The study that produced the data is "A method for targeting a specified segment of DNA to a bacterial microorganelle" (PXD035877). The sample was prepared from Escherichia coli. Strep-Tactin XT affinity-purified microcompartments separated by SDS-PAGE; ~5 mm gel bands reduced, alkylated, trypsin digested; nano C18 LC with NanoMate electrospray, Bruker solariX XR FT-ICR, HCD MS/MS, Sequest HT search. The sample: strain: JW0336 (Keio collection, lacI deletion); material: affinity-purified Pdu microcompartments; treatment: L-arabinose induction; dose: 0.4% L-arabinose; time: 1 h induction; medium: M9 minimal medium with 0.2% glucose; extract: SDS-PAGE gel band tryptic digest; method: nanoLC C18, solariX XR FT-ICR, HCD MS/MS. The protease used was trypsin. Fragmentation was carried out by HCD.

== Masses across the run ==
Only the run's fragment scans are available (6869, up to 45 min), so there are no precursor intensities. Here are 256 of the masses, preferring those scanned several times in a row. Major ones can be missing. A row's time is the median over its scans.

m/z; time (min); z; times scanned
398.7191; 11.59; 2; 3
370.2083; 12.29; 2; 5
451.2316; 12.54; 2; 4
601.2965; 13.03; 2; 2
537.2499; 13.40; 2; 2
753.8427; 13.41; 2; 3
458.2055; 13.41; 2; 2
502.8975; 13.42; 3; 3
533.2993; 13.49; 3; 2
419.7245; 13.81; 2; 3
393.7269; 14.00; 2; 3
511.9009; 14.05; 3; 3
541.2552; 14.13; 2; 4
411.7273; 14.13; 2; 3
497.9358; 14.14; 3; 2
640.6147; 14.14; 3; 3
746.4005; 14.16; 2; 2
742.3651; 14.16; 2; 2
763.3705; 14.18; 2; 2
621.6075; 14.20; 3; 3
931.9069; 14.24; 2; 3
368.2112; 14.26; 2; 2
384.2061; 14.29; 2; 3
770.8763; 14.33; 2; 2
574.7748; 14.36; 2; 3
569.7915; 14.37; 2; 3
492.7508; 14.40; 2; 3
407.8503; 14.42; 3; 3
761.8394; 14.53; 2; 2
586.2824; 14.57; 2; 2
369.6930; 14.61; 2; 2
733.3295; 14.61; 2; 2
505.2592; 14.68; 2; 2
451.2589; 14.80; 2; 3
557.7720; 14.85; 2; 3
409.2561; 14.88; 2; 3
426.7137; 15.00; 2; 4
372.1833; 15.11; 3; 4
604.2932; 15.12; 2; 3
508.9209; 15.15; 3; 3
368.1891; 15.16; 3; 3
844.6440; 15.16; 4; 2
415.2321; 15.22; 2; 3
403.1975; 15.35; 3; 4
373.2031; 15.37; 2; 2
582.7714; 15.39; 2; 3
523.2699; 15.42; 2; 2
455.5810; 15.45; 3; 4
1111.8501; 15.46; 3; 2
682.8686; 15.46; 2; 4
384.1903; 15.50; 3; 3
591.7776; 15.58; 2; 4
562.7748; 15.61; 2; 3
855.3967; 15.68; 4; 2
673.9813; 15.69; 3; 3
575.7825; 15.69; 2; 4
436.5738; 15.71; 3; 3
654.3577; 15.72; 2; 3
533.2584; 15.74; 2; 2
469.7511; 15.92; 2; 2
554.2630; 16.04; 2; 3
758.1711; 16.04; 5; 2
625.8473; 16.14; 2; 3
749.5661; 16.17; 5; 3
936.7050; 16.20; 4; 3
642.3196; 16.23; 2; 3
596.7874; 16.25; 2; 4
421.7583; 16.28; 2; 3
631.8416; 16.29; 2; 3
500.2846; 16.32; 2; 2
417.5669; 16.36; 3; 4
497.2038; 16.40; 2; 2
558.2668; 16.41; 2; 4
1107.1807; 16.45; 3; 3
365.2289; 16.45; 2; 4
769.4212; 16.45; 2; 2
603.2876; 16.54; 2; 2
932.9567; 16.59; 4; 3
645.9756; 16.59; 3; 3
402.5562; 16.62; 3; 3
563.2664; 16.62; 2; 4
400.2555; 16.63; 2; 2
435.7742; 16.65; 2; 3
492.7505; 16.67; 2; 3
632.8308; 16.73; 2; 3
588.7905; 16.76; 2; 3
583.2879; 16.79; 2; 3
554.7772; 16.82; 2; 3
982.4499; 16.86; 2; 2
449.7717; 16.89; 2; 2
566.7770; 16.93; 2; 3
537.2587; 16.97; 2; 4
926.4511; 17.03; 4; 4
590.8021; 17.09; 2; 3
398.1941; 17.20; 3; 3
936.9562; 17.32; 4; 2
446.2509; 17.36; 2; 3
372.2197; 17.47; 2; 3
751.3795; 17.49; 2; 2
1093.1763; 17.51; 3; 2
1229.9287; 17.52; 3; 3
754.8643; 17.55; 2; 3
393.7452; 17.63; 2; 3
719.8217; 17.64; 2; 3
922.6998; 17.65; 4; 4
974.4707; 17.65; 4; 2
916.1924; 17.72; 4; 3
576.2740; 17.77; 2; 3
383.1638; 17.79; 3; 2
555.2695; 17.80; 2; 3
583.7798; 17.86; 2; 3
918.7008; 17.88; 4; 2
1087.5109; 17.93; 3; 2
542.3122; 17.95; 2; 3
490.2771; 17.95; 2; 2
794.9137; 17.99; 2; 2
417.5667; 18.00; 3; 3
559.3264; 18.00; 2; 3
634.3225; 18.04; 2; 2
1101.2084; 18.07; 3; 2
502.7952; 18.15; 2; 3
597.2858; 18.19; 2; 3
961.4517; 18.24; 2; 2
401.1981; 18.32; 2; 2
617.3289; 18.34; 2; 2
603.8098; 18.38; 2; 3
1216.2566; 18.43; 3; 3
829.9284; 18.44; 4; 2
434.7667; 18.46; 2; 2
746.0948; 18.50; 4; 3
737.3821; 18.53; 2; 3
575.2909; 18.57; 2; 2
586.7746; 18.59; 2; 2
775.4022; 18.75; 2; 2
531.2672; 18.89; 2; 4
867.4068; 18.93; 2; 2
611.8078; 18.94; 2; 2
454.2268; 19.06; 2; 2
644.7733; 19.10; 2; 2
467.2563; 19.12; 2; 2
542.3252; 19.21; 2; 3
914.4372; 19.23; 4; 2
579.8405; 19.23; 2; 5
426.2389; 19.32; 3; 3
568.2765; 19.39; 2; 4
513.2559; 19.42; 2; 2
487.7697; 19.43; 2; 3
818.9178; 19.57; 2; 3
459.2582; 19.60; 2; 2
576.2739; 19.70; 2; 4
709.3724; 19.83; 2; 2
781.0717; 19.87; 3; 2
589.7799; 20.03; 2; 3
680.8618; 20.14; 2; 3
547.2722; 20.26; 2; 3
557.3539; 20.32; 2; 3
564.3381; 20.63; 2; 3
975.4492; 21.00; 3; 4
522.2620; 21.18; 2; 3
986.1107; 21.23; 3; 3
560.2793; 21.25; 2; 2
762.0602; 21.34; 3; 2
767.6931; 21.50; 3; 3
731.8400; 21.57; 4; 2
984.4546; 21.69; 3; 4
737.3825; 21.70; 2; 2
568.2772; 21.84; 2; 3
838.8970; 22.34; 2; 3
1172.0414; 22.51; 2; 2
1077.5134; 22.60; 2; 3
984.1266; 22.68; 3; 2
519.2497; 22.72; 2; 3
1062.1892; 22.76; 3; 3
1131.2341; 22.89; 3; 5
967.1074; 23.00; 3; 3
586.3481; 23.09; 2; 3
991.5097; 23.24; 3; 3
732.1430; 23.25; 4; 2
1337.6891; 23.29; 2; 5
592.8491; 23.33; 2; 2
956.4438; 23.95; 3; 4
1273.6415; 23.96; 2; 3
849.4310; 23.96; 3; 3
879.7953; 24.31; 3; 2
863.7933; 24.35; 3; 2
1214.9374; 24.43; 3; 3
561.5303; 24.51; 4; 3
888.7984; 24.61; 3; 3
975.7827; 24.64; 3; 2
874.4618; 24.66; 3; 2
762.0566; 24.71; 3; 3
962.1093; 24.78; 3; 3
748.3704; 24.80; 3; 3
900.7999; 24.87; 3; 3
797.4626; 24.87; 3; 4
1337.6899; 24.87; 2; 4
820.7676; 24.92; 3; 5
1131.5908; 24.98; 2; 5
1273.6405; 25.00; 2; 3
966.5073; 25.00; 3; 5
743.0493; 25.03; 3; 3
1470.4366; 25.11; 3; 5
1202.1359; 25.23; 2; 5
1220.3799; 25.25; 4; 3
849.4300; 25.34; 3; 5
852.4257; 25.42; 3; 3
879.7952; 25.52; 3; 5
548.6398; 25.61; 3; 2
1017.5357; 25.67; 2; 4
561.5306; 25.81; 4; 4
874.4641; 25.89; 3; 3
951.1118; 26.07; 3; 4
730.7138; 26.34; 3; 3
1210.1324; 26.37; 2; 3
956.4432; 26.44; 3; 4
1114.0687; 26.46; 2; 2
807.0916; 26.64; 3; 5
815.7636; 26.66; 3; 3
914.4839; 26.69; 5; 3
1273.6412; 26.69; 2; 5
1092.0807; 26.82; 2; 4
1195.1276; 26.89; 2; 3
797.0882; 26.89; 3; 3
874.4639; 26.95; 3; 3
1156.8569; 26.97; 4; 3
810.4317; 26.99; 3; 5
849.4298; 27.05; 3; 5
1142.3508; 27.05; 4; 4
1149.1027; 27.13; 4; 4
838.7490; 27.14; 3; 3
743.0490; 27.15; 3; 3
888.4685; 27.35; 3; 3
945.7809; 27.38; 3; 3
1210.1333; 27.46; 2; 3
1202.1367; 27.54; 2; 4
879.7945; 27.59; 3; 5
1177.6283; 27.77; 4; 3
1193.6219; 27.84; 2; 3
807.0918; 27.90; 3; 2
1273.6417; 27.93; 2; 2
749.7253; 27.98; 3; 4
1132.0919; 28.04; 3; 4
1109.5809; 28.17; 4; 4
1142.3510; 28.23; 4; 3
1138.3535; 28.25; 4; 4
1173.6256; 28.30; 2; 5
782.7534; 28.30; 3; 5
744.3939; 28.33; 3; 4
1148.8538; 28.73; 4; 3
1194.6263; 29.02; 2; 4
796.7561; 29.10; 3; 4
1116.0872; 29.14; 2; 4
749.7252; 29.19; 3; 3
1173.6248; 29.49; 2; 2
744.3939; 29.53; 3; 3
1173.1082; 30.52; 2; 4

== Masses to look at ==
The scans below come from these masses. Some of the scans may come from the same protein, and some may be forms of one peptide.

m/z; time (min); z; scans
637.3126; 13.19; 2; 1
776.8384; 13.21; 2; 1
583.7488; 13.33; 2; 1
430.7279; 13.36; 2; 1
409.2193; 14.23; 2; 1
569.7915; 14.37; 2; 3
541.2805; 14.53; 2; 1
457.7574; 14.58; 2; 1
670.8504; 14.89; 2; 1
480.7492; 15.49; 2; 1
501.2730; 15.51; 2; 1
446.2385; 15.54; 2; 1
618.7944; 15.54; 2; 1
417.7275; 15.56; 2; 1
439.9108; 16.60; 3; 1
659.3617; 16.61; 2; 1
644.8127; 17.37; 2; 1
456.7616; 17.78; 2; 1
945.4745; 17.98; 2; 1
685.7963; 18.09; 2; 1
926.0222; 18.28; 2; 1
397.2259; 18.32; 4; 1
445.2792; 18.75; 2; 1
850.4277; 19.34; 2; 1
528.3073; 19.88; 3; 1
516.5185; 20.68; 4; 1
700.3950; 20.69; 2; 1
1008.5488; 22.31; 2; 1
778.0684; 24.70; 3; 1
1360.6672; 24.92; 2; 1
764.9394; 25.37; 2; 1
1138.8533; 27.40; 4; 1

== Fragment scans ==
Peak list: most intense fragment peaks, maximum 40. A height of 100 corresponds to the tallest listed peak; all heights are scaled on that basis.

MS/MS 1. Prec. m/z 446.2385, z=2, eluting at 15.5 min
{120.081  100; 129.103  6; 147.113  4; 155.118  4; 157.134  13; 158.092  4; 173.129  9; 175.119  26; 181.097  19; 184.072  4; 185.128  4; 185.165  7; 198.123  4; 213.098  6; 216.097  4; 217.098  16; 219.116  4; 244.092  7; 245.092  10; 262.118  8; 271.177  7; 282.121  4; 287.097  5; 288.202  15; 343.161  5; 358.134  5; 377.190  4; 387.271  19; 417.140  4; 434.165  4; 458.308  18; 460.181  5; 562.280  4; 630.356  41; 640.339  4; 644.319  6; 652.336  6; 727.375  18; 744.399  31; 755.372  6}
Matched peaks:
ion	m/z
y1+ +R	175.12
y2+ +I	288.20
y3+ +V	387.27
y4+ +A	458.31
y5+ +D(+57.02)	630.36
y6+ +N	744.40
b2+ +FN	262.12
b3+ +D(+57.02)	434.17
y1-NH3+	158.09
y2-NH3+	271.18
y6-NH3+	727.38
b2-NH3+	245.09
b3-NH3+	417.14
internal D(+57.02)A-CO	216.10
internal D(+57.02)A	244.09
internal ND(+57.02)	287.10
internal D(+57.02)AV	343.16
internal ND(+57.02)A	358.13
imm. F	120.08
First choice: FND(+57.02)AVIR - fairly high, 90%
Source protein: Small ribosomal subunit protein bS6 (rpsF, P0A4D1)

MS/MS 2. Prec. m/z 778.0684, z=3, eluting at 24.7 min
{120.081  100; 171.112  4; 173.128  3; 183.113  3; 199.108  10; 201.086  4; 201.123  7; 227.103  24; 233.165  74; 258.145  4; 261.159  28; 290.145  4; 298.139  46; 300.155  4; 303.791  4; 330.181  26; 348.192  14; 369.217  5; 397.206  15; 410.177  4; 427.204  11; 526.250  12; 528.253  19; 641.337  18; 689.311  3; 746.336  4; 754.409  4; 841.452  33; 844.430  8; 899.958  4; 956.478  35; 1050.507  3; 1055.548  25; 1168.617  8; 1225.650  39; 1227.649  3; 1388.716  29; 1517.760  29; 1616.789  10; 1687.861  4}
Matched peaks:
ion	m/z
y2+ +RN(+0.98)	290.15
y3+ +H	427.20
y4+ +T	528.25
y5+ +L	641.34
y7+ +SI	841.45
y8+ +D	956.48
y9+ +V	1055.55
y11+ +GL	1225.65
y12+ +Y	1388.72
y13+ +E	1517.76
y15+ +AV	1687.86
y15++	844.43
b2+ +FL	261.16
b3+ +S	348.19
y3-NH3+	410.18
y16-H2O++	899.96
b3-H2O+	330.18
a2+	233.17
internal AV	171.11
internal LS-CO	173.13
internal LS-H2O	183.11
internal PE-CO	199.11
internal EA	201.09
internal LS	201.12
internal PE	227.10
internal APE	298.14
internal EAV	300.16
internal PEAV	397.21
internal PEAVE	526.25
internal PEAVEY	689.31
imm. F	120.08
First choice: FLSAPEAVEYGLVDSILTHRN(+0.98) - high, 99%
Source protein: ATP-dependent Clp protease proteolytic subunit (clpP, P0A6G9)

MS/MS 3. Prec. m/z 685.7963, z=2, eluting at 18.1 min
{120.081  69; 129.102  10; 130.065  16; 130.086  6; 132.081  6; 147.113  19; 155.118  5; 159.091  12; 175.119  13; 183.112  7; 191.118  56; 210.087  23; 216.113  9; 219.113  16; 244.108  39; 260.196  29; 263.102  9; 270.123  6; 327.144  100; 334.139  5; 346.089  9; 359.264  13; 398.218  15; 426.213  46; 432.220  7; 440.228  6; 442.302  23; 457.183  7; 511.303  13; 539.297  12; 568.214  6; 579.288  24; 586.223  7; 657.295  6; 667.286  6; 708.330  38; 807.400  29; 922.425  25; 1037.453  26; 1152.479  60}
Matched peaks:
ion	m/z
y1+ +R	175.12
y3+ +QE	432.22
y4+ +F	579.29
y5+ +E	708.33
y6+ +V	807.40
y7+ +D	922.43
y8+ +D	1037.45
y9+ +D	1152.48
b2+ +AF	219.11
b3+ +D	334.14
a2+	191.12
internal FD	263.10
internal DDD	346.09
imm. F	120.08
First choice: AFDDDVEFQER - high, 99%
Source protein: Host-nuclease inhibitor protein Gam of bacteriphage BP-933W (gamW, A0A6M7H0U4)

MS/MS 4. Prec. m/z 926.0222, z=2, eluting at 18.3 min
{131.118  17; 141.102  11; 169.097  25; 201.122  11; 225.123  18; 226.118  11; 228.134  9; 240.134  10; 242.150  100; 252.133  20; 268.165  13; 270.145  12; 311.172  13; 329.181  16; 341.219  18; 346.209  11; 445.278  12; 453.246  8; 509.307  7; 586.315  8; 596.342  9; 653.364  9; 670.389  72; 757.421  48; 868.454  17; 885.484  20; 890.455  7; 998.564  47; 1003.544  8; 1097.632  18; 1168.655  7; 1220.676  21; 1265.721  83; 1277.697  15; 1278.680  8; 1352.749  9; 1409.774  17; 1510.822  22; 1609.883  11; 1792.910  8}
Matched peaks:
ion	m/z
y3+ +QAK	346.21
y4+ +V	445.28
y6+ +PQ	670.39
y7+ +S	757.42
y8+ +Q	885.48
y9+ +L	998.56
y10+ +V	1097.63
y12+ +PA	1265.72
y13+ +S	1352.75
y14+ +G	1409.77
y15+ +T	1510.82
y16+ +V	1609.88
b2+ +IQ	242.15
b3+ +V	341.22
b6+ +TGS	586.32
y2-NH3+	201.12
y3-NH3+	329.18
y6-NH3+	653.36
y8-NH3+	868.45
b2-NH3+	225.12
internal PA-CO	141.10
internal PA	169.10
internal PQ	226.12
internal QV	228.13
internal PAV	268.17
internal PQVQ	453.25
internal PAVLQ	509.31
internal PAVLQS	596.34
First choice: IQVTGSPAVLQSPQVQAK - high, 99%
Source protein: High frequency lysogenization protein HflD (hflD, Q8X736)

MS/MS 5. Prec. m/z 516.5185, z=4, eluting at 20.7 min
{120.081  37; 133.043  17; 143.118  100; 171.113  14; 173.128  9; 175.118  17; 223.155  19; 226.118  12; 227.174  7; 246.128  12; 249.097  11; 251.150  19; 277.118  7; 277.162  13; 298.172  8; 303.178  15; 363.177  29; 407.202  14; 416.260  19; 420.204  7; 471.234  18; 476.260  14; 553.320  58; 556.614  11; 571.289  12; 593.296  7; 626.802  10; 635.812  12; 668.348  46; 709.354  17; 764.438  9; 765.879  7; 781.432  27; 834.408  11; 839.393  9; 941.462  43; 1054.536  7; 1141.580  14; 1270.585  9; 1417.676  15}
Matched peaks:
ion	m/z
y1+ +R	175.12
y2+ +Q	303.18
y3+ +L	416.26
y4+ +H	553.32
y4++	277.16
y5+ +D	668.35
y6+ +I	781.43
y7+ +C(+57.02)	941.46
y7++	471.23
y8+ +L	1054.54
y9+ +S	1141.58
y9++	571.29
y10++ +E	635.81
y11+ +F	1417.68
y11++	709.35
y12++ +L	765.88
y13++ +H	834.41
y13+++	556.61
b2+ +GL	171.11
y10-H2O++	626.80
a2+	143.12
internal HL-CO	223.16
internal PQ	226.12
internal HL	251.15
internal FE	277.12
internal PQH	363.18
internal LPQH	476.26
imm. F	120.08
imm. C(cam)	133.04
First choice: GLPQHLFESLC(+57.02)IDHLQR - high, 99%
Source protein: Host-nuclease inhibitor protein Gam of bacteriphage BP-933W (gamW, A0A6M7H0U4)

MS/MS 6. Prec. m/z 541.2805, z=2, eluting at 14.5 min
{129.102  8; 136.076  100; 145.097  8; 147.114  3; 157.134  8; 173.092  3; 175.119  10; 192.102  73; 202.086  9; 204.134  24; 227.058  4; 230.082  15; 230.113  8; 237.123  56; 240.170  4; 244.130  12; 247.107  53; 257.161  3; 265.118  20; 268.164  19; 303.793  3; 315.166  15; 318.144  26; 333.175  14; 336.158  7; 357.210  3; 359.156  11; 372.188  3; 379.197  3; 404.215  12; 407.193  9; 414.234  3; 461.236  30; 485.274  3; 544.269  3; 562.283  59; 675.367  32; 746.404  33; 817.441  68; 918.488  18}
Matched peaks:
ion	m/z
y1+ +K	147.11
y2+ +G	204.13
y3+ +E	333.18
y4+ +A	404.22
y5+ +G	461.24
y6+ +T	562.28
y7+ +I	675.37
y8+ +A	746.40
y9+ +A	817.44
y10+ +T	918.49
b2+ +YT	265.12
b3+ +A	336.16
b4+ +A	407.19
y1-H2O+	129.10
y3-H2O+	315.17
y6-H2O+	544.27
b2-H2O+	247.11
b3-H2O+	318.14
a2+	237.12
a4+	379.20
internal TA-CO	145.10
internal TA	173.09
internal TGA	230.11
internal TAA	244.13
internal TAAI	357.21
internal TGAE	359.16
imm. Y	136.08
First choice: YTAAITGAEGK - high, 99%
Source protein: Small ribosomal subunit protein bS6 (rpsF, P0A4D1)

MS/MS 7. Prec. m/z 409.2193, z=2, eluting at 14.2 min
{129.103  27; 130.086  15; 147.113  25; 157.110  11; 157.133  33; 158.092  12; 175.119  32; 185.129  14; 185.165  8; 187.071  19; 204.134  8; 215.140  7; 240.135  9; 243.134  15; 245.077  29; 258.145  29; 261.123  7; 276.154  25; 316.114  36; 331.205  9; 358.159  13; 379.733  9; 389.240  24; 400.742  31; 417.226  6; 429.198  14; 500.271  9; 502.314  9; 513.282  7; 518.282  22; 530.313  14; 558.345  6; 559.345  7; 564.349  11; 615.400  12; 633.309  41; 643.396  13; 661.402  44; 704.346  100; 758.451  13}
Matched peaks:
ion	m/z
y1+ +K	147.11
y2+ +E	276.15
y3+ +L	389.24
y4+ +E	518.28
y5+ +D	633.31
y6+ +A	704.35
b2+ +IA	185.13
b4+ +DE	429.20
y1-H2O+	129.10
y1-NH3+	130.09
y2-H2O+	258.15
y4-H2O+	500.27
a2+	157.13
internal AD	187.07
internal EL-CO	215.14
internal EL	243.13
internal DE	245.08
internal ADE	316.11
internal DEL	358.16
First choice: IADELEK - high, 99%
Source protein: Transcriptional repressor MprA (mprA, P0ACS1)

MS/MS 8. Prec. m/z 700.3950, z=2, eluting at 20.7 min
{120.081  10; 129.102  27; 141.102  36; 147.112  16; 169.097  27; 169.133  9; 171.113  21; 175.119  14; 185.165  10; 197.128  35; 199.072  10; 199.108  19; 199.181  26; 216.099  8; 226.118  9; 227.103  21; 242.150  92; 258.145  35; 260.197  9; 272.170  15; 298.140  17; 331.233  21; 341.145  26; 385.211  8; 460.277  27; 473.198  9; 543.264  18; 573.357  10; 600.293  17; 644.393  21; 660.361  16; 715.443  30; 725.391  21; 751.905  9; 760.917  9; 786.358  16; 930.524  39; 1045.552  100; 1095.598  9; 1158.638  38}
Matched peaks:
ion	m/z
y1+ +K	147.11
y2+ +L	260.20
y3+ +A	331.23
y4+ +E	460.28
y5+ +I	573.36
y6+ +A	644.39
y7+ +A	715.44
y9+ +SQ	930.52
y10+ +D	1045.55
y11+ +I	1158.64
b3+ +GAL	242.15
y1-H2O+	129.10
internal SQ	216.10
internal AAIE	385.21
First choice: GALIDSQAAIEALK - high, 99%
Source protein: D-lactate dehydrogenase (ldhA, P52643)

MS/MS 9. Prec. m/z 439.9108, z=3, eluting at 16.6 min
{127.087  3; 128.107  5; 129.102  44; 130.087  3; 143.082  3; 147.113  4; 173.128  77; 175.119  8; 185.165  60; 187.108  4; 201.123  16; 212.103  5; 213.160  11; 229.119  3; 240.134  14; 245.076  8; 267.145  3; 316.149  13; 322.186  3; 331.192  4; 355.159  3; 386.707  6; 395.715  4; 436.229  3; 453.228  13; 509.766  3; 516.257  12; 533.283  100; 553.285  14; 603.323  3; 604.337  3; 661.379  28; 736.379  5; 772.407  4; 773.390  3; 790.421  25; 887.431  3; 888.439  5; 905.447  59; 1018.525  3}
Matched peaks:
ion	m/z
y1+ +R	175.12
y2+ +F	322.19
y3+ +N	436.23
y4+ +P	533.28
y4++	267.15
y5+ +K	661.38
y5++	331.19
y6+ +E	790.42
y6++	395.72
y7+ +D	905.45
y7++	453.23
y8+ +I	1018.53
y8++	509.77
y9++ +S	553.29
b2+ +LV	213.16
y4-NH3+	516.26
y6-H2O+	772.41
y6-NH3+	773.39
y6-H2O++	386.71
y7-H2O+	887.43
a2+	185.17
internal SI-CO	173.13
internal VS	187.11
internal SI	201.12
internal PN	212.10
internal ID	229.12
internal DE	245.08
internal SID	316.15
First choice: LVSIDEKPNFR - high, 99%
Source protein: Riboflavin synthase (ribC, P0AFU8)

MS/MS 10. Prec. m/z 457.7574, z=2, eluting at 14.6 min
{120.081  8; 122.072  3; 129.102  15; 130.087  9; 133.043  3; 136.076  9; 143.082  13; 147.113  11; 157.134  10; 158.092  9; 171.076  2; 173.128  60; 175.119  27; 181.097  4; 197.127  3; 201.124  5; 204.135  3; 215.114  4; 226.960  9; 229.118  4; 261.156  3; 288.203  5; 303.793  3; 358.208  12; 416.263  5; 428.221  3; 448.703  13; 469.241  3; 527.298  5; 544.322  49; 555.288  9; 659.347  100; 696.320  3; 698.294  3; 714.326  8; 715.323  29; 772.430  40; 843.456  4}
Matched peaks:
ion	m/z
y1+ +R	175.12
y2+ +L	288.20
y3+ +Q	416.26
y4+ +Q	544.32
y5+ +D	659.35
y6+ +I	772.43
b2+ +AA	143.08
y1-NH3+	158.09
y4-NH3+	527.30
internal ID-CO	201.12
internal ID	229.12
First choice: AAIDQQLR - high, 99%
Source protein: Inner membrane protein YebE (yebE, P33218)

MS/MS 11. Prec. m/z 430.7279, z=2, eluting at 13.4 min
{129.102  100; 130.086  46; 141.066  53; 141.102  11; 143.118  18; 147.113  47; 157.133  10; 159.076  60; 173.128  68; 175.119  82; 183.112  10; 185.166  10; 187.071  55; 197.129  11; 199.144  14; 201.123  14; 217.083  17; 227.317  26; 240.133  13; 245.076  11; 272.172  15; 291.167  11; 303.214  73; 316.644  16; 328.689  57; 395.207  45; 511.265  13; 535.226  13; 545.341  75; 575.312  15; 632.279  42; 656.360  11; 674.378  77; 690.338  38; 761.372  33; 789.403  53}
Matched peaks:
ion	m/z
y1+ +R	175.12
y2+ +K	303.21
y4+ +EL	545.34
y5+ +E	674.38
b2+ +DA	187.07
y5-H2O++	328.69
a2+	159.08
First choice: DAEELKR - medium, 80%; ADEELKR - very low, 5%
The peaks leave doubt about the order of one residue pair.
Source protein: Dual-action ribosomal maturation protein DarP (darP, P0A8X1), if the peptide is right

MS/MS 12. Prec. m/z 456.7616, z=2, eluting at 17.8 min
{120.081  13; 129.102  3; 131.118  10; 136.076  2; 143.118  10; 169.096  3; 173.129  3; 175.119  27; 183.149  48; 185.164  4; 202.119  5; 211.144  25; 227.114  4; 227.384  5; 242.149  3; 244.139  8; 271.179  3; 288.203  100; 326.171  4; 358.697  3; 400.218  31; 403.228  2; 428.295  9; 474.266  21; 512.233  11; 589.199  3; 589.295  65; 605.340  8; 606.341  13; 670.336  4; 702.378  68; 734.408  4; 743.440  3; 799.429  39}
Matched peaks:
ion	m/z
y1+ +R	175.12
y2+ +L	288.20
y3+ +D	403.23
y4+ +A	474.27
y5+ +D	589.30
y6+ +L	702.38
y7+ +P	799.43
y7++	400.22
b2+ +IP	211.14
y2-NH3+	271.18
a2+	183.15
internal PLD	326.17
internal PLDAD	512.23
First choice: IPLDADLR - high, 99%
Source protein: Dual-action ribosomal maturation protein DarP (darP, P0A8X1)

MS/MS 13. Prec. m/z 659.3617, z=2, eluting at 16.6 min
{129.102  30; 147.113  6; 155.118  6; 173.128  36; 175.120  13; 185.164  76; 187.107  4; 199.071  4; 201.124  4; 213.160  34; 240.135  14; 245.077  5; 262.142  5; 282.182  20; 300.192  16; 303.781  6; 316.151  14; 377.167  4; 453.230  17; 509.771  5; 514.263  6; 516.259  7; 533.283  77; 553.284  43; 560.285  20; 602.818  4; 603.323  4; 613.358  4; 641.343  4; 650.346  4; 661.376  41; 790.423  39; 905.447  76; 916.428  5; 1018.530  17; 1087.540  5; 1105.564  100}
Same neutral mass as scan 9, in a different charge state and at about the same time. Recurring here: that scan's y4+, y5+, y6+, y7+, y7++, y8+, y8++ and y9++.
Matched peaks:
ion	m/z
y1+ +R	175.12
y4+ +PNF	533.28
y5+ +K	661.38
y6+ +E	790.42
y7+ +D	905.45
y7++	453.23
y8+ +I	1018.53
y8++	509.77
y9+ +S	1105.56
y9++	553.28
y10++ +V	602.82
b2+ +LV	213.16
b3+ +S	300.19
y4-NH3+	516.26
y9-H2O+	1087.54
b3-H2O+	282.18
a2+	185.16
internal SI-CO	173.13
internal VS	187.11
internal SI	201.12
internal DE	245.08
internal SID	316.15
y10++ isotope	603.32
First choice: LVSIDEKPNFR - high, 99%
Source protein: Riboflavin synthase (ribC, P0AFU8)

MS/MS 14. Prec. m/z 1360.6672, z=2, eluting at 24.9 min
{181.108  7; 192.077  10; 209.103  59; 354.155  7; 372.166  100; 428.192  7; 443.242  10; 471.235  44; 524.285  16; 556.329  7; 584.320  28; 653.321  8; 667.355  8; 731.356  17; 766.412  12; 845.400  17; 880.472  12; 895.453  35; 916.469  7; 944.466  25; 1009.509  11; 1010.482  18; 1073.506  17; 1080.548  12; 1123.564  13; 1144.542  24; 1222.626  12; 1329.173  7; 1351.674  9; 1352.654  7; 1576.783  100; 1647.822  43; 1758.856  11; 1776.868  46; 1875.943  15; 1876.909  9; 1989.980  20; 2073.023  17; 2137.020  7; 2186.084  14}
Matched peaks:
ion	m/z
y4+	524.29
y5+ +E	653.32
y6+ +L	766.41
y7+ +E	895.45
y8+ +D	1010.48
y9+ +I	1123.56
y10+ +V	1222.63
y11+ +E	1351.67
y13+ +PQ	1576.78
y14+ +A	1647.82
y15+ +E	1776.87
y16+ +V	1875.94
y17+ +N	1989.98
y18+ +M(+15.99)	2137.02
b2+ +AH	209.10
b3+ +Y	372.17
b4+ +V	471.24
b5+ +L	584.32
b6+ +M(+15.99)	731.36
b7+ +N	845.40
b8+ +V	944.47
b9+ +E	1073.51
b10+ +A	1144.54
y15-H2O+	1758.86
y18-CH4SO+	2073.02
b3-H2O+	354.16
b6-CH4SO+	667.36
b8-CH4SO+	880.47
b9-CH4SO+	1009.51
b10-CH4SO+	1080.55
a2+	181.11
a4+	443.24
a8+	916.47
First choice: AHYVLM(+15.99)NVEAPQEVIDELETTFR - high, 99%
Source protein: Small ribosomal subunit protein bS6 (rpsF, P0A4D1)

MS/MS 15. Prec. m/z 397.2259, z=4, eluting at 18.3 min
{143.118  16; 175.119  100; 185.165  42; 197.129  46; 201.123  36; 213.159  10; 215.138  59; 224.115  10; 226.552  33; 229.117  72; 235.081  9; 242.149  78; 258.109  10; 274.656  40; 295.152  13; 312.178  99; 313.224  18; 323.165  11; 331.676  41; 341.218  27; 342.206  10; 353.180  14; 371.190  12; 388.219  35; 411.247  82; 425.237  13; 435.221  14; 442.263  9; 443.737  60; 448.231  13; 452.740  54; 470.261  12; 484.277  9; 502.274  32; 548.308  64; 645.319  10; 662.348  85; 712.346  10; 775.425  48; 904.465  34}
Matched peaks:
ion	m/z
y1+ +R	175.12
y2+ +H	312.18
y3+ +V	411.25
y4+ +H	548.31
y4++	274.66
y5+ +N	662.35
y5++	331.68
y6+ +I	775.43
y6++	388.22
y7+ +E	904.47
y7++	452.74
y8++ +V	502.27
b3+ +AGL	242.15
b4+ +V	341.22
b5+ +E	470.26
y2-NH3+	295.15
y5-NH3+	645.32
y5-NH3++	323.17
y7-H2O++	443.74
a4+	313.22
a5+	442.26
internal LV-CO	185.17
internal VE-CO	201.12
internal LV	213.16
internal VE	229.12
First choice: AGLVELVEINHVHR - high, 99%
Source protein: Spermidine N(1)-acetyltransferase (speG, P0A952)

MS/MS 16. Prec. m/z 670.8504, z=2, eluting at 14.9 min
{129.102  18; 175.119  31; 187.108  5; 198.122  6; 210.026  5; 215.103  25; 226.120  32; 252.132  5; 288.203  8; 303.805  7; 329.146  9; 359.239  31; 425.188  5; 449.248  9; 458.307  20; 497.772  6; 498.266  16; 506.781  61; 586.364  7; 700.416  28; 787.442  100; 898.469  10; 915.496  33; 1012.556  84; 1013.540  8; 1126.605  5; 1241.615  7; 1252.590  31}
Matched peaks:
ion	m/z
y1+ +R	175.12
y2+ +L	288.20
y3+ +A	359.24
y4+ +V	458.31
y5+ +Q	586.36
y6+ +N	700.42
y7+ +S	787.44
y8+ +Q	915.50
y9+ +P	1012.56
y9++	506.78
y10+ +N	1126.61
y11+ +D	1241.62
b2+ +VD	215.10
b3+ +N	329.15
y8-NH3+	898.47
y8-H2O++	449.25
y9-H2O++	497.77
y9-NH3++	498.27
a2+	187.11
internal PQ-CO	198.12
internal PQ	226.12
First choice: VDNPQSNQVALR - high, 99%
Source protein: Ribosomal-protein-serine acetyltransferase (rimL, P13857)

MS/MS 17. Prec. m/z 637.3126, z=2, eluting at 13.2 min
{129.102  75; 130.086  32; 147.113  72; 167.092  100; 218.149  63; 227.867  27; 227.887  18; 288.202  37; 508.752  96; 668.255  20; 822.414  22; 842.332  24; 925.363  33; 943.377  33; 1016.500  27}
Matched peaks:
ion	m/z
y1+ +K	147.11
y2+ +A	218.15
y8+	822.41
y9+ +H(+57.02)	1016.50
y9++	508.75
b7+	842.33
b8+ +T	943.38
y1-H2O+	129.10
y1-NH3+	130.09
b8-H2O+	925.36
First choice: AWH(+57.02)SSSETIAK - medium, 75%
Source protein: Alkyl hydroperoxide reductase C (ahpC, P0AE10), if the peptide is right

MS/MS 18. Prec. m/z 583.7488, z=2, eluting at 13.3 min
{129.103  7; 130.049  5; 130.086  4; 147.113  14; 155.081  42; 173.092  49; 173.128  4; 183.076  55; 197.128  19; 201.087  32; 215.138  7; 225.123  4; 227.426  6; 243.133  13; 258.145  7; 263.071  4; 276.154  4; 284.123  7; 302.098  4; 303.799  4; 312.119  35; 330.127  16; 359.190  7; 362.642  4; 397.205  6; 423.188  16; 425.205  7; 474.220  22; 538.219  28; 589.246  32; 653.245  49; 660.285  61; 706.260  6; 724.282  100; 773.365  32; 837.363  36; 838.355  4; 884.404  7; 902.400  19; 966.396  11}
Matched peaks:
ion	m/z
y1+ +K	147.11
y2+ +E	276.15
y3+ +M(+15.99)	423.19
y4+ +D	538.22
y5+ +D	653.25
y6+ +A	724.28
y6++	362.64
y7+ +L	837.36
y8+ +E	966.40
b2+ +EA	201.09
b3+ +E	330.13
y1-H2O+	129.10
y1-NH3+	130.09
y2-H2O+	258.15
y3-CH4SO+	359.19
y4-CH4SO+	474.22
y5-CH4SO+	589.25
y6-CH4SO+	660.29
y6-H2O+	706.26
y7-CH4SO+	773.37
b2-H2O+	183.08
b3-H2O+	312.12
b4-H2O+	425.21
a2+	173.09
internal EL-CO	215.14
internal EL-H2O	225.12
internal EL	243.13
internal DM(+15.99)	263.07
internal ADD	302.10
First choice: EAELADDM(+15.99)EK - high, 99%
Source protein: Host-nuclease inhibitor protein Gam of bacteriphage BP-933W (gamW, A0A6M7H0U4)

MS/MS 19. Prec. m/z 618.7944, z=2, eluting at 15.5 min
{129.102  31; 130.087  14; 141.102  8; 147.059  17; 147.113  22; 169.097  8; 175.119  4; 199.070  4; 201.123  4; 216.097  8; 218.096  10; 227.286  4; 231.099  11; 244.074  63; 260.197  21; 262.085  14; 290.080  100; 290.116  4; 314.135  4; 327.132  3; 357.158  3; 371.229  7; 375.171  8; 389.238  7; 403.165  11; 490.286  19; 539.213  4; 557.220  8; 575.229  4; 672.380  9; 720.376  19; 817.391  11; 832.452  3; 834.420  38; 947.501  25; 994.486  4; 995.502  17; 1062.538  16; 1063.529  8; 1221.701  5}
Matched peaks: -
First choice: unidentified

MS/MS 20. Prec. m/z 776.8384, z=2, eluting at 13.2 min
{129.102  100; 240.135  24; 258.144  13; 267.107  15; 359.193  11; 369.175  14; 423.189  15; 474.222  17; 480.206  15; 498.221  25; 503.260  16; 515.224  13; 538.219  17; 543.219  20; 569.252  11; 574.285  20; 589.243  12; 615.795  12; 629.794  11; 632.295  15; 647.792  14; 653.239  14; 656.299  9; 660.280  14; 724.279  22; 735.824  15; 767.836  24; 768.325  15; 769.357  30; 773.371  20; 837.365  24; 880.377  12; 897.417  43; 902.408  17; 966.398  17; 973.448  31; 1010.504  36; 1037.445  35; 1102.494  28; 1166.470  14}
Compared with scan 18, this peptide measures about 386.18 Da heavier. The peaks in common include that scan's y3+, y4+, y5+, y6+, y7+ and y8+.
Matched peaks:
ion	m/z
y3+ +M(+15.99)EK	423.19
y4+ +D	538.22
y5+ +D	653.24
y6+ +A	724.28
y7+ +L	837.37
y8+ +E	966.40
y9+ +A	1037.45
y10+ +E	1166.47
y11++ +K	647.79
y1-H2O+	129.10
y2-H2O+	258.14
y5-CH4SO+	589.24
y6-CH4SO+	660.28
y8-CH4SO+	902.41
y9-CH4SO+	973.45
y11-CH4SO++	615.80
b3-H2O+	369.18
b4-H2O+	498.22
b5-H2O+	569.25
a3+	359.19
precursor-H2O++	767.84
precursor-NH3++	768.33
First choice: EEKEAELADDM(+15.99)EK - high, 99%
Source protein: Host-nuclease inhibitor protein Gam of bacteriphage BP-933W (gamW, A0A6M7H0U4)

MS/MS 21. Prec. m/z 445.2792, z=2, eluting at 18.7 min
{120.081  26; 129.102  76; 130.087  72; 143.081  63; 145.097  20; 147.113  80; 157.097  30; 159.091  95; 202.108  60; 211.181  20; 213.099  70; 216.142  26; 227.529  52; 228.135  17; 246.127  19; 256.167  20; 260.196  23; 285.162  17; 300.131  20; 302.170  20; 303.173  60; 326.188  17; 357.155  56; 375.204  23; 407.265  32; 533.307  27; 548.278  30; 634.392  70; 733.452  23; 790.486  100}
Matched peaks:
ion	m/z
y1+ +K	147.11
y2+ +I	260.20
y3+ +F	407.27
y5+ +VQ	634.39
y6+ +V	733.45
y7+ +G	790.49
b2+ +VG	157.10
b3+ +V	256.17
y1-NH3+	130.09
a2+	129.10
internal VQ	228.14
internal VQF	375.20
imm. F	120.08
First choice: VGVVQFIK - high, 99%
Source protein: Corrinoid adenosyltransferase (btuR, P0A9H5)

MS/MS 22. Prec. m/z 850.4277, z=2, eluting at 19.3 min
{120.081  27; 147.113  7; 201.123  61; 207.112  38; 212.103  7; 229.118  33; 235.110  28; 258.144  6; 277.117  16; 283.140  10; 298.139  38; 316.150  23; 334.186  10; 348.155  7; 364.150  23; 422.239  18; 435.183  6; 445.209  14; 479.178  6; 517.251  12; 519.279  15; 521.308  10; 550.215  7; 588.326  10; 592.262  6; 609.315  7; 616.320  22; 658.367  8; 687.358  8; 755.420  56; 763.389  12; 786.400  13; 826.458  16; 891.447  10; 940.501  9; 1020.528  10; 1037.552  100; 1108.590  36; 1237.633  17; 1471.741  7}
Matched peaks:
ion	m/z
y1+ +K	147.11
y3+ +FQ	422.24
y4+ +V	521.31
y5+ +H	658.37
y6+ +P	755.42
y7+ +A	826.46
y8+ +N	940.50
y9+ +P	1037.55
y9++	519.28
y10+ +A	1108.59
y11+ +E	1237.63
y13+ +SF	1471.74
b2+ +DI	229.12
b3+ +S	316.15
b5+ +FE	592.26
y2-NH3+	258.14
y9-NH3+	1020.53
b3-H2O+	298.14
b4-H2O+	445.21
a2+	201.12
internal SF-CO	207.11
internal PN	212.10
internal SF	235.11
internal FE	277.12
internal APN	283.14
internal PHV	334.19
internal FEA	348.16
internal SFE	364.15
internal PNAPH	517.25
internal PHVFQ	609.32
internal PNAPHV	616.32
imm. F	120.08
First choice: DISFEAPNAPHVFQK - high, 99%
Source protein: Protein-export protein SecB (secB, P0AG88)

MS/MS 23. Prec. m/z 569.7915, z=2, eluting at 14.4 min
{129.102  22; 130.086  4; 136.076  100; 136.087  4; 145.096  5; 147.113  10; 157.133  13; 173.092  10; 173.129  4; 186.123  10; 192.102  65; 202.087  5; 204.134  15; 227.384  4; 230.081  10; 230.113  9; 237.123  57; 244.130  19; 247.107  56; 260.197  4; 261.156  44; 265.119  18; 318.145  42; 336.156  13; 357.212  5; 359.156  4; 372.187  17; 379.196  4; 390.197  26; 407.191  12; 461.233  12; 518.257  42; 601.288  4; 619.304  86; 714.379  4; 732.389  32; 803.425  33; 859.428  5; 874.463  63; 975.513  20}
Against scan 6, the neutral mass is about 57.02 Da heavier. Shared peaks include that scan's b2+, b3+, b4+, y1+ and y2+. Shifted by that mass: that scan's y3+ to 390.20, y4+ to 461.23, y5+ to 518.26, y6+ to 619.30, y7+ to 732.39.
Matched peaks:
ion	m/z
y1+ +K	147.11
y2+ +G	204.13
y3+ +E(+57.02)	390.20
y4+ +A	461.23
y5+ +G	518.26
y6+ +T	619.30
y7+ +I	732.39
y8+ +A	803.43
y9+ +A	874.46
y10+ +T	975.51
b2+ +YT	265.12
b3+ +A	336.16
b4+ +A	407.19
y1-H2O+	129.10
y1-NH3+	130.09
y2-H2O+	186.12
y3-H2O+	372.19
y6-H2O+	601.29
y7-H2O+	714.38
b2-H2O+	247.11
b3-H2O+	318.15
a2+	237.12
a4+	379.20
internal TA-CO	145.10
internal TA	173.09
internal TGA	230.11
internal TAA	244.13
internal TAAI	357.21
imm. Y	136.08
First choice: YTAAITGAE(+57.02)GK - medium, 75%
Source protein: Small ribosomal subunit protein bS6 (rpsF, P0A4D1), if the peptide is right

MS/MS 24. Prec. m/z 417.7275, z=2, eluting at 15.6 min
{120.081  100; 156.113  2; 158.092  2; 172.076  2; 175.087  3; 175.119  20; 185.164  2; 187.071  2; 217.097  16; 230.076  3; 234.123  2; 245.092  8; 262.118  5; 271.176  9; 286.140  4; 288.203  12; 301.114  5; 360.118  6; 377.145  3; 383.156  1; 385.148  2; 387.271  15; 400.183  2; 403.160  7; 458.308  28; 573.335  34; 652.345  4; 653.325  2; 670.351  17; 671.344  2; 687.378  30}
Relative to scan 1, the neutral mass is about 57.02 Da lighter. The peaks in common include scan 1's b2+, y1+, y2+, y3+ and y4+. Shifted by that mass: that scan's b3+ to 377.15, y5+ to 573.34, y6+ to 687.38.
Matched peaks:
ion	m/z
y1+ +R	175.12
y2+ +I	288.20
y3+ +V	387.27
y4+ +A	458.31
y5+ +D	573.34
y6+ +N	687.38
b2+ +FN	262.12
b3+ +D	377.15
y1-NH3+	158.09
y2-NH3+	271.18
y6-NH3+	670.35
b2-NH3+	245.09
b3-NH3+	360.12
a2+	234.12
internal DA	187.07
internal ND	230.08
internal DAV	286.14
internal NDA	301.11
internal NDAV	400.18
imm. F	120.08
First choice: FNDAVIR - high, 99%
Source protein: Small ribosomal subunit protein bS6 (rpsF, P0A4D1)

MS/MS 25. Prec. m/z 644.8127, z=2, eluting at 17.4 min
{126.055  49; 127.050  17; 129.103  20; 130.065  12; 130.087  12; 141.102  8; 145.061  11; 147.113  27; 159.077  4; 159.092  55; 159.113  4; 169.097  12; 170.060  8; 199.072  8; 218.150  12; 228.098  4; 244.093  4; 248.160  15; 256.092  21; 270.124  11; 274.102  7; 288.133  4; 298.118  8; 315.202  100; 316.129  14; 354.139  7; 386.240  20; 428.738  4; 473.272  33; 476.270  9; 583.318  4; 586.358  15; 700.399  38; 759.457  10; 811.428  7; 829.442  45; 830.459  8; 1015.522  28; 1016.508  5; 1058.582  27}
Matched peaks:
ion	m/z
y1+ +K	147.11
y2+ +A	218.15
y3+ +P	315.20
y4+ +A	386.24
y5+ +S	473.27
y6+ +L	586.36
y7+ +N	700.40
y8+ +E	829.44
y9+ +W	1015.52
b2+ +GS	145.06
b3+ +E	274.10
y1-H2O+	129.10
y1-NH3+	130.09
y8-H2O+	811.43
b2-H2O+	127.05
b3-H2O+	256.09
internal AP-CO	141.10
internal SA	159.08
internal AP	169.10
internal EN	244.09
internal EW-CO	288.13
internal EW-H2O	298.12
internal EW	316.13
imm. W	159.09
First choice: GSEWENLSAPAK - high, 99%
Source protein: Protein-export membrane protein SecG (secG, P0AGA1)

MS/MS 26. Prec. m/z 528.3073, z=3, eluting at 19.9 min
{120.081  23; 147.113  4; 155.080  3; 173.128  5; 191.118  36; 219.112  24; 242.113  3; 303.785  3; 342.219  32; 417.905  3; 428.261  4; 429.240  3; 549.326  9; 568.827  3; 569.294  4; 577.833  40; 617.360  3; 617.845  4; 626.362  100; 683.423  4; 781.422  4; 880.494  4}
Matched peaks: -
First choice: not identified

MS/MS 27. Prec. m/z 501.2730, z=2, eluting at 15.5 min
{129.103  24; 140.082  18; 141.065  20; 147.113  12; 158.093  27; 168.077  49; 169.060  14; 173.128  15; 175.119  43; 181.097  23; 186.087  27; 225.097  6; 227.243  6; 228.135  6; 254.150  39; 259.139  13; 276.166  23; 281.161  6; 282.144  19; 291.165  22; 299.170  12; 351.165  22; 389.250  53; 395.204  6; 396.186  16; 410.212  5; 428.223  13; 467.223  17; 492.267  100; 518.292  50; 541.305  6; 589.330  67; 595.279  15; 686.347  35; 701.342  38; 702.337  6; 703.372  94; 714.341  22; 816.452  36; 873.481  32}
Matched peaks:
ion	m/z
y1+ +R	175.12
y2+ +T	276.17
y3+ +L	389.25
y4+ +E	518.29
y5+ +A	589.33
y6+ +N	703.37
y7+ +L	816.45
y8+ +G	873.48
b2+ +QG	186.09
b3+ +L	299.17
y2-NH3+	259.14
y6-NH3+	686.35
b2-H2O+	168.08
b2-NH3+	169.06
b3-H2O+	281.16
b3-NH3+	282.14
b4-H2O+	395.20
b4-NH3+	396.19
b5-NH3+	467.22
b6-H2O+	595.28
a2+	158.09
precursor-H2O++	492.27
internal LN	228.14
First choice: QGLNAELTR - high, 99%
Source protein: High frequency lysogenization protein HflD (hflD, Q8X736)

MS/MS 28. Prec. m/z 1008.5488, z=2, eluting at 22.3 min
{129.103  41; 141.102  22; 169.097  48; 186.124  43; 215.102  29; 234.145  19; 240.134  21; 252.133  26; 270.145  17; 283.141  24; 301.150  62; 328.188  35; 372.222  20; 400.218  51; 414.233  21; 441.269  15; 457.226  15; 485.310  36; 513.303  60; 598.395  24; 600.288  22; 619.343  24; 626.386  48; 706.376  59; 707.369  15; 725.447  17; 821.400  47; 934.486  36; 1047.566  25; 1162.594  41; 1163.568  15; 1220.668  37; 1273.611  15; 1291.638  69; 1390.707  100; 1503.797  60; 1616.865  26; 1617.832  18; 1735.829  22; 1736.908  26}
Matched peaks:
ion	m/z
y2+ +SK	234.15
y6+	619.34
y7+ +S	706.38
y8+ +D	821.40
y9+ +I	934.49
y10+ +I	1047.57
y11+ +D	1162.59
y12+ +E	1291.64
y13+ +V	1390.71
y14+ +I	1503.80
y15+ +L	1616.87
b2+ +GK	186.12
b3+ +D	301.15
b4+ +V	400.22
b5+ +L	513.30
b6+ +I	626.39
b7+ +V	725.45
y1-H2O+	129.10
b2-NH3+	169.10
b3-H2O+	283.14
a4+	372.22
a5+	485.31
a6+	598.40
internal DV	215.10
internal DVL	328.19
internal DVLI	441.27
internal IVED	457.23
First choice: GKDVLIVEDIIDSGNTLSK - high, 99%
Source protein: Hypoxanthine phosphoribosyltransferase (hpt, P0A9M2)

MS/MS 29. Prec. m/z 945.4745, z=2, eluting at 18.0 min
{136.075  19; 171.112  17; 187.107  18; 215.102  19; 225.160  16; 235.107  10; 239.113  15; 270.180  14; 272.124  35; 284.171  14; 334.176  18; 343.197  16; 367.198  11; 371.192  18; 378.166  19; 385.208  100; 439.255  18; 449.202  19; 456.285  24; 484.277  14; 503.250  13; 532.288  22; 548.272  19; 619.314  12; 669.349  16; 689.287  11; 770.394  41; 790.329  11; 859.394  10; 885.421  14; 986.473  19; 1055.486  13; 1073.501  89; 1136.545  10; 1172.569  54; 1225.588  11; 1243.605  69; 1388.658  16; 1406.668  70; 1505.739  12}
Matched peaks:
ion	m/z
y2+ +HK	284.17
y4+ +FT	532.29
y5+ +H	669.35
y6+ +T	770.39
y7+ +D	885.42
y8+ +T	986.47
y9+ +S	1073.50
y10+ +V	1172.57
y11+ +A	1243.61
y12+ +Y	1406.67
b2+ +LG	171.11
b3+ +V	270.18
b4+ +D	385.21
b5+ +V	484.28
b14+	1505.74
y9-H2O+	1055.49
y11-H2O+	1225.59
y12-H2O+	1388.66
b4-H2O+	367.20
internal VS	187.11
internal VD	215.10
internal YA	235.11
internal TH	239.11
internal GVD	272.12
internal VYA	334.18
internal GVDV	371.19
internal DVY	378.17
internal DVYA	449.20
imm. Y	136.08
First choice: LGVDVYAVSTDTHFTHK - high, 99%
Source protein: Alkyl hydroperoxide reductase C (ahpC, P0AE10)

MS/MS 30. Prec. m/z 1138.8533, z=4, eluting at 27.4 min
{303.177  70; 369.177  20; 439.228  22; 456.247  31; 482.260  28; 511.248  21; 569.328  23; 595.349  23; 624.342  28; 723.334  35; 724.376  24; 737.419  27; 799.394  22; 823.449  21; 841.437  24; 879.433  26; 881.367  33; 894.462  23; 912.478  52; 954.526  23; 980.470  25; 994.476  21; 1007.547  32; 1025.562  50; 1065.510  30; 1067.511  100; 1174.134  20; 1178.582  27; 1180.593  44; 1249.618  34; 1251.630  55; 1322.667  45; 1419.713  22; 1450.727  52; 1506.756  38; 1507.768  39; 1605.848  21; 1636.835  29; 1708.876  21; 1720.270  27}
Matched peaks: -
First choice: unknown

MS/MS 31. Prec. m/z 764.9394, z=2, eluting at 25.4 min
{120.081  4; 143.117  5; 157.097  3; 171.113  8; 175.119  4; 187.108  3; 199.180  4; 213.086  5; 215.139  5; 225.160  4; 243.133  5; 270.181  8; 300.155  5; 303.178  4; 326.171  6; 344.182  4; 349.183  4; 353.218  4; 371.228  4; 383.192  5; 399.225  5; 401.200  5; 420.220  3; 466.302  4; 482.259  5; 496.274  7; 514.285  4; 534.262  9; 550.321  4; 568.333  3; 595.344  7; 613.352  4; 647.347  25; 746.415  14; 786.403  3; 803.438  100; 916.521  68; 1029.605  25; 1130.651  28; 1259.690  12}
Matched peaks:
ion	m/z
y1+ +R	175.12
y3+ +SS	349.18
y4+ +A	420.22
y5+ +N	534.26
y6+ +L	647.35
y7+ +V	746.42
y8+ +G	803.44
y9+ +L	916.52
y10+ +L	1029.61
y11+ +T	1130.65
y12+ +E	1259.69
b2+ +VG	157.10
b3+ +L	270.18
b4+ +E	399.23
b6+ +TL	613.35
y8-NH3+	786.40
b5-H2O+	482.26
b6-H2O+	595.34
a4+	371.23
internal GL-CO	143.12
internal GL	171.11
internal TL	215.14
internal LE	243.13
internal GLE	300.16
internal LET-H2O	326.17
internal LET	344.18
internal GLET	401.20
First choice: VGLETLLGVLNASSR - high, 99%
Source protein: High frequency lysogenization protein HflD (hflD, Q8X736)

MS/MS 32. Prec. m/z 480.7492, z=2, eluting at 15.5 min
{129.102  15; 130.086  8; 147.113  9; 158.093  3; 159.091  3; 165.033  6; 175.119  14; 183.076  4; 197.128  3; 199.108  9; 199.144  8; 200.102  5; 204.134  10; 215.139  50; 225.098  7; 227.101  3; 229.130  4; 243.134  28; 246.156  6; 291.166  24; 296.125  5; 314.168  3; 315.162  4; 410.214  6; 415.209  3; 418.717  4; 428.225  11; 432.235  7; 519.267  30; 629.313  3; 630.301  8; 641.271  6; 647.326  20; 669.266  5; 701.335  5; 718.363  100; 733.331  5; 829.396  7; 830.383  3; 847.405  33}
Matched peaks:
ion	m/z
y1+ +R	175.12
y2+ +A	246.16
y3+ +W	432.24
y4+ +S	519.27
y5+ +Q	647.33
y6+ +A	718.36
y7+ +E	847.41
b2+ +LE	243.13
b3+ +A	314.17
y1-NH3+	158.09
y2-NH3+	229.13
y3-NH3+	415.21
y5-H2O+	629.31
y5-NH3+	630.30
y5-H2O++	315.16
y6-NH3+	701.34
y7-H2O+	829.40
y7-NH3+	830.38
a2+	215.14
internal AQ	200.10
imm. W	159.09
First choice: LEAQSWAR - high, 99%
Source protein: Host-nuclease inhibitor protein Gam of bacteriphage BP-933W (gamW, A0A6M7H0U4)

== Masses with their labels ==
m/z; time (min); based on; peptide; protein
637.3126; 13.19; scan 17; AWH(+57.02)SSSETIAK (uncertain); ahpC, if the peptide is right
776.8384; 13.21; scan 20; EEKEAELADDM(+15.99)EK; gamW
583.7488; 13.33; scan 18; EAELADDM(+15.99)EK; gamW
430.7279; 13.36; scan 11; DAEELKR (uncertain); darP, if the peptide is right
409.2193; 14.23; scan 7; IADELEK; mprA
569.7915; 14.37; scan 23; YTAAITGAE(+57.02)GK (uncertain); rpsF, if the peptide is right
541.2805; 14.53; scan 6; YTAAITGAEGK; rpsF
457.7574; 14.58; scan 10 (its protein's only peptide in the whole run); AAIDQQLR; yebE (rests on one peptide)
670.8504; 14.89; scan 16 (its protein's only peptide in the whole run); VDNPQSNQVALR; rimL (rests on one peptide)
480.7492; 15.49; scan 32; LEAQSWAR; gamW
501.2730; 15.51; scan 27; QGLNAELTR; hflD
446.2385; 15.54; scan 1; FND(+57.02)AVIR; rpsF
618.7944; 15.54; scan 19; unknown; -
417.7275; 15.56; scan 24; FNDAVIR; rpsF
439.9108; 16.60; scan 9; LVSIDEKPNFR; ribC
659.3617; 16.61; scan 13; LVSIDEKPNFR; ribC
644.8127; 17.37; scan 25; GSEWENLSAPAK; secG
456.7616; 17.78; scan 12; IPLDADLR; darP
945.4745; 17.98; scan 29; LGVDVYAVSTDTHFTHK; ahpC
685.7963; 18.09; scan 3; AFDDDVEFQER; gamW
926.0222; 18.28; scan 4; IQVTGSPAVLQSPQVQAK; hflD
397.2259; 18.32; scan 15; AGLVELVEINHVHR; speG
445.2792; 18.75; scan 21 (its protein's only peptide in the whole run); VGVVQFIK; btuR (rests on one peptide)
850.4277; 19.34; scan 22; DISFEAPNAPHVFQK; secB
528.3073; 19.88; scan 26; unknown; -
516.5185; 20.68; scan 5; GLPQHLFESLC(+57.02)IDHLQR; gamW
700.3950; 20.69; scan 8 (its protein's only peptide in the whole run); GALIDSQAAIEALK; ldhA (rests on one peptide)
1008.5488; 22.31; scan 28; GKDVLIVEDIIDSGNTLSK; hpt
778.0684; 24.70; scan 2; FLSAPEAVEYGLVDSILTHRN(+0.98); clpP
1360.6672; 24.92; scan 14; AHYVLM(+15.99)NVEAPQEVIDELETTFR; rpsF
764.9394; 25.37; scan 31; VGLETLLGVLNASSR; hflD
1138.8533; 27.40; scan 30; unknown; -

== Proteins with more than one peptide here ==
- Scans 1, 6, 14 and 24: 3 peptides of Small ribosomal subunit protein bS6 (rpsF, P0A4D1). These scans cover residues 25-35 and 57-86 of its 131 residues. Scan 23 may belong here too.
- Scans 3, 5, 18, 20 and 32: 5 peptides of Host-nuclease inhibitor protein Gam of bacteriphage BP-933W (gamW, A0A6M7H0U4). These scans cover residues 10-17, 25-54 and 65-75 of its 98 residues.
- Scans 4, 27 and 31: 3 peptides of High frequency lysogenization protein HflD (hflD, Q8X736). These scans cover residues 64-87 and 149-166 of its 213 residues.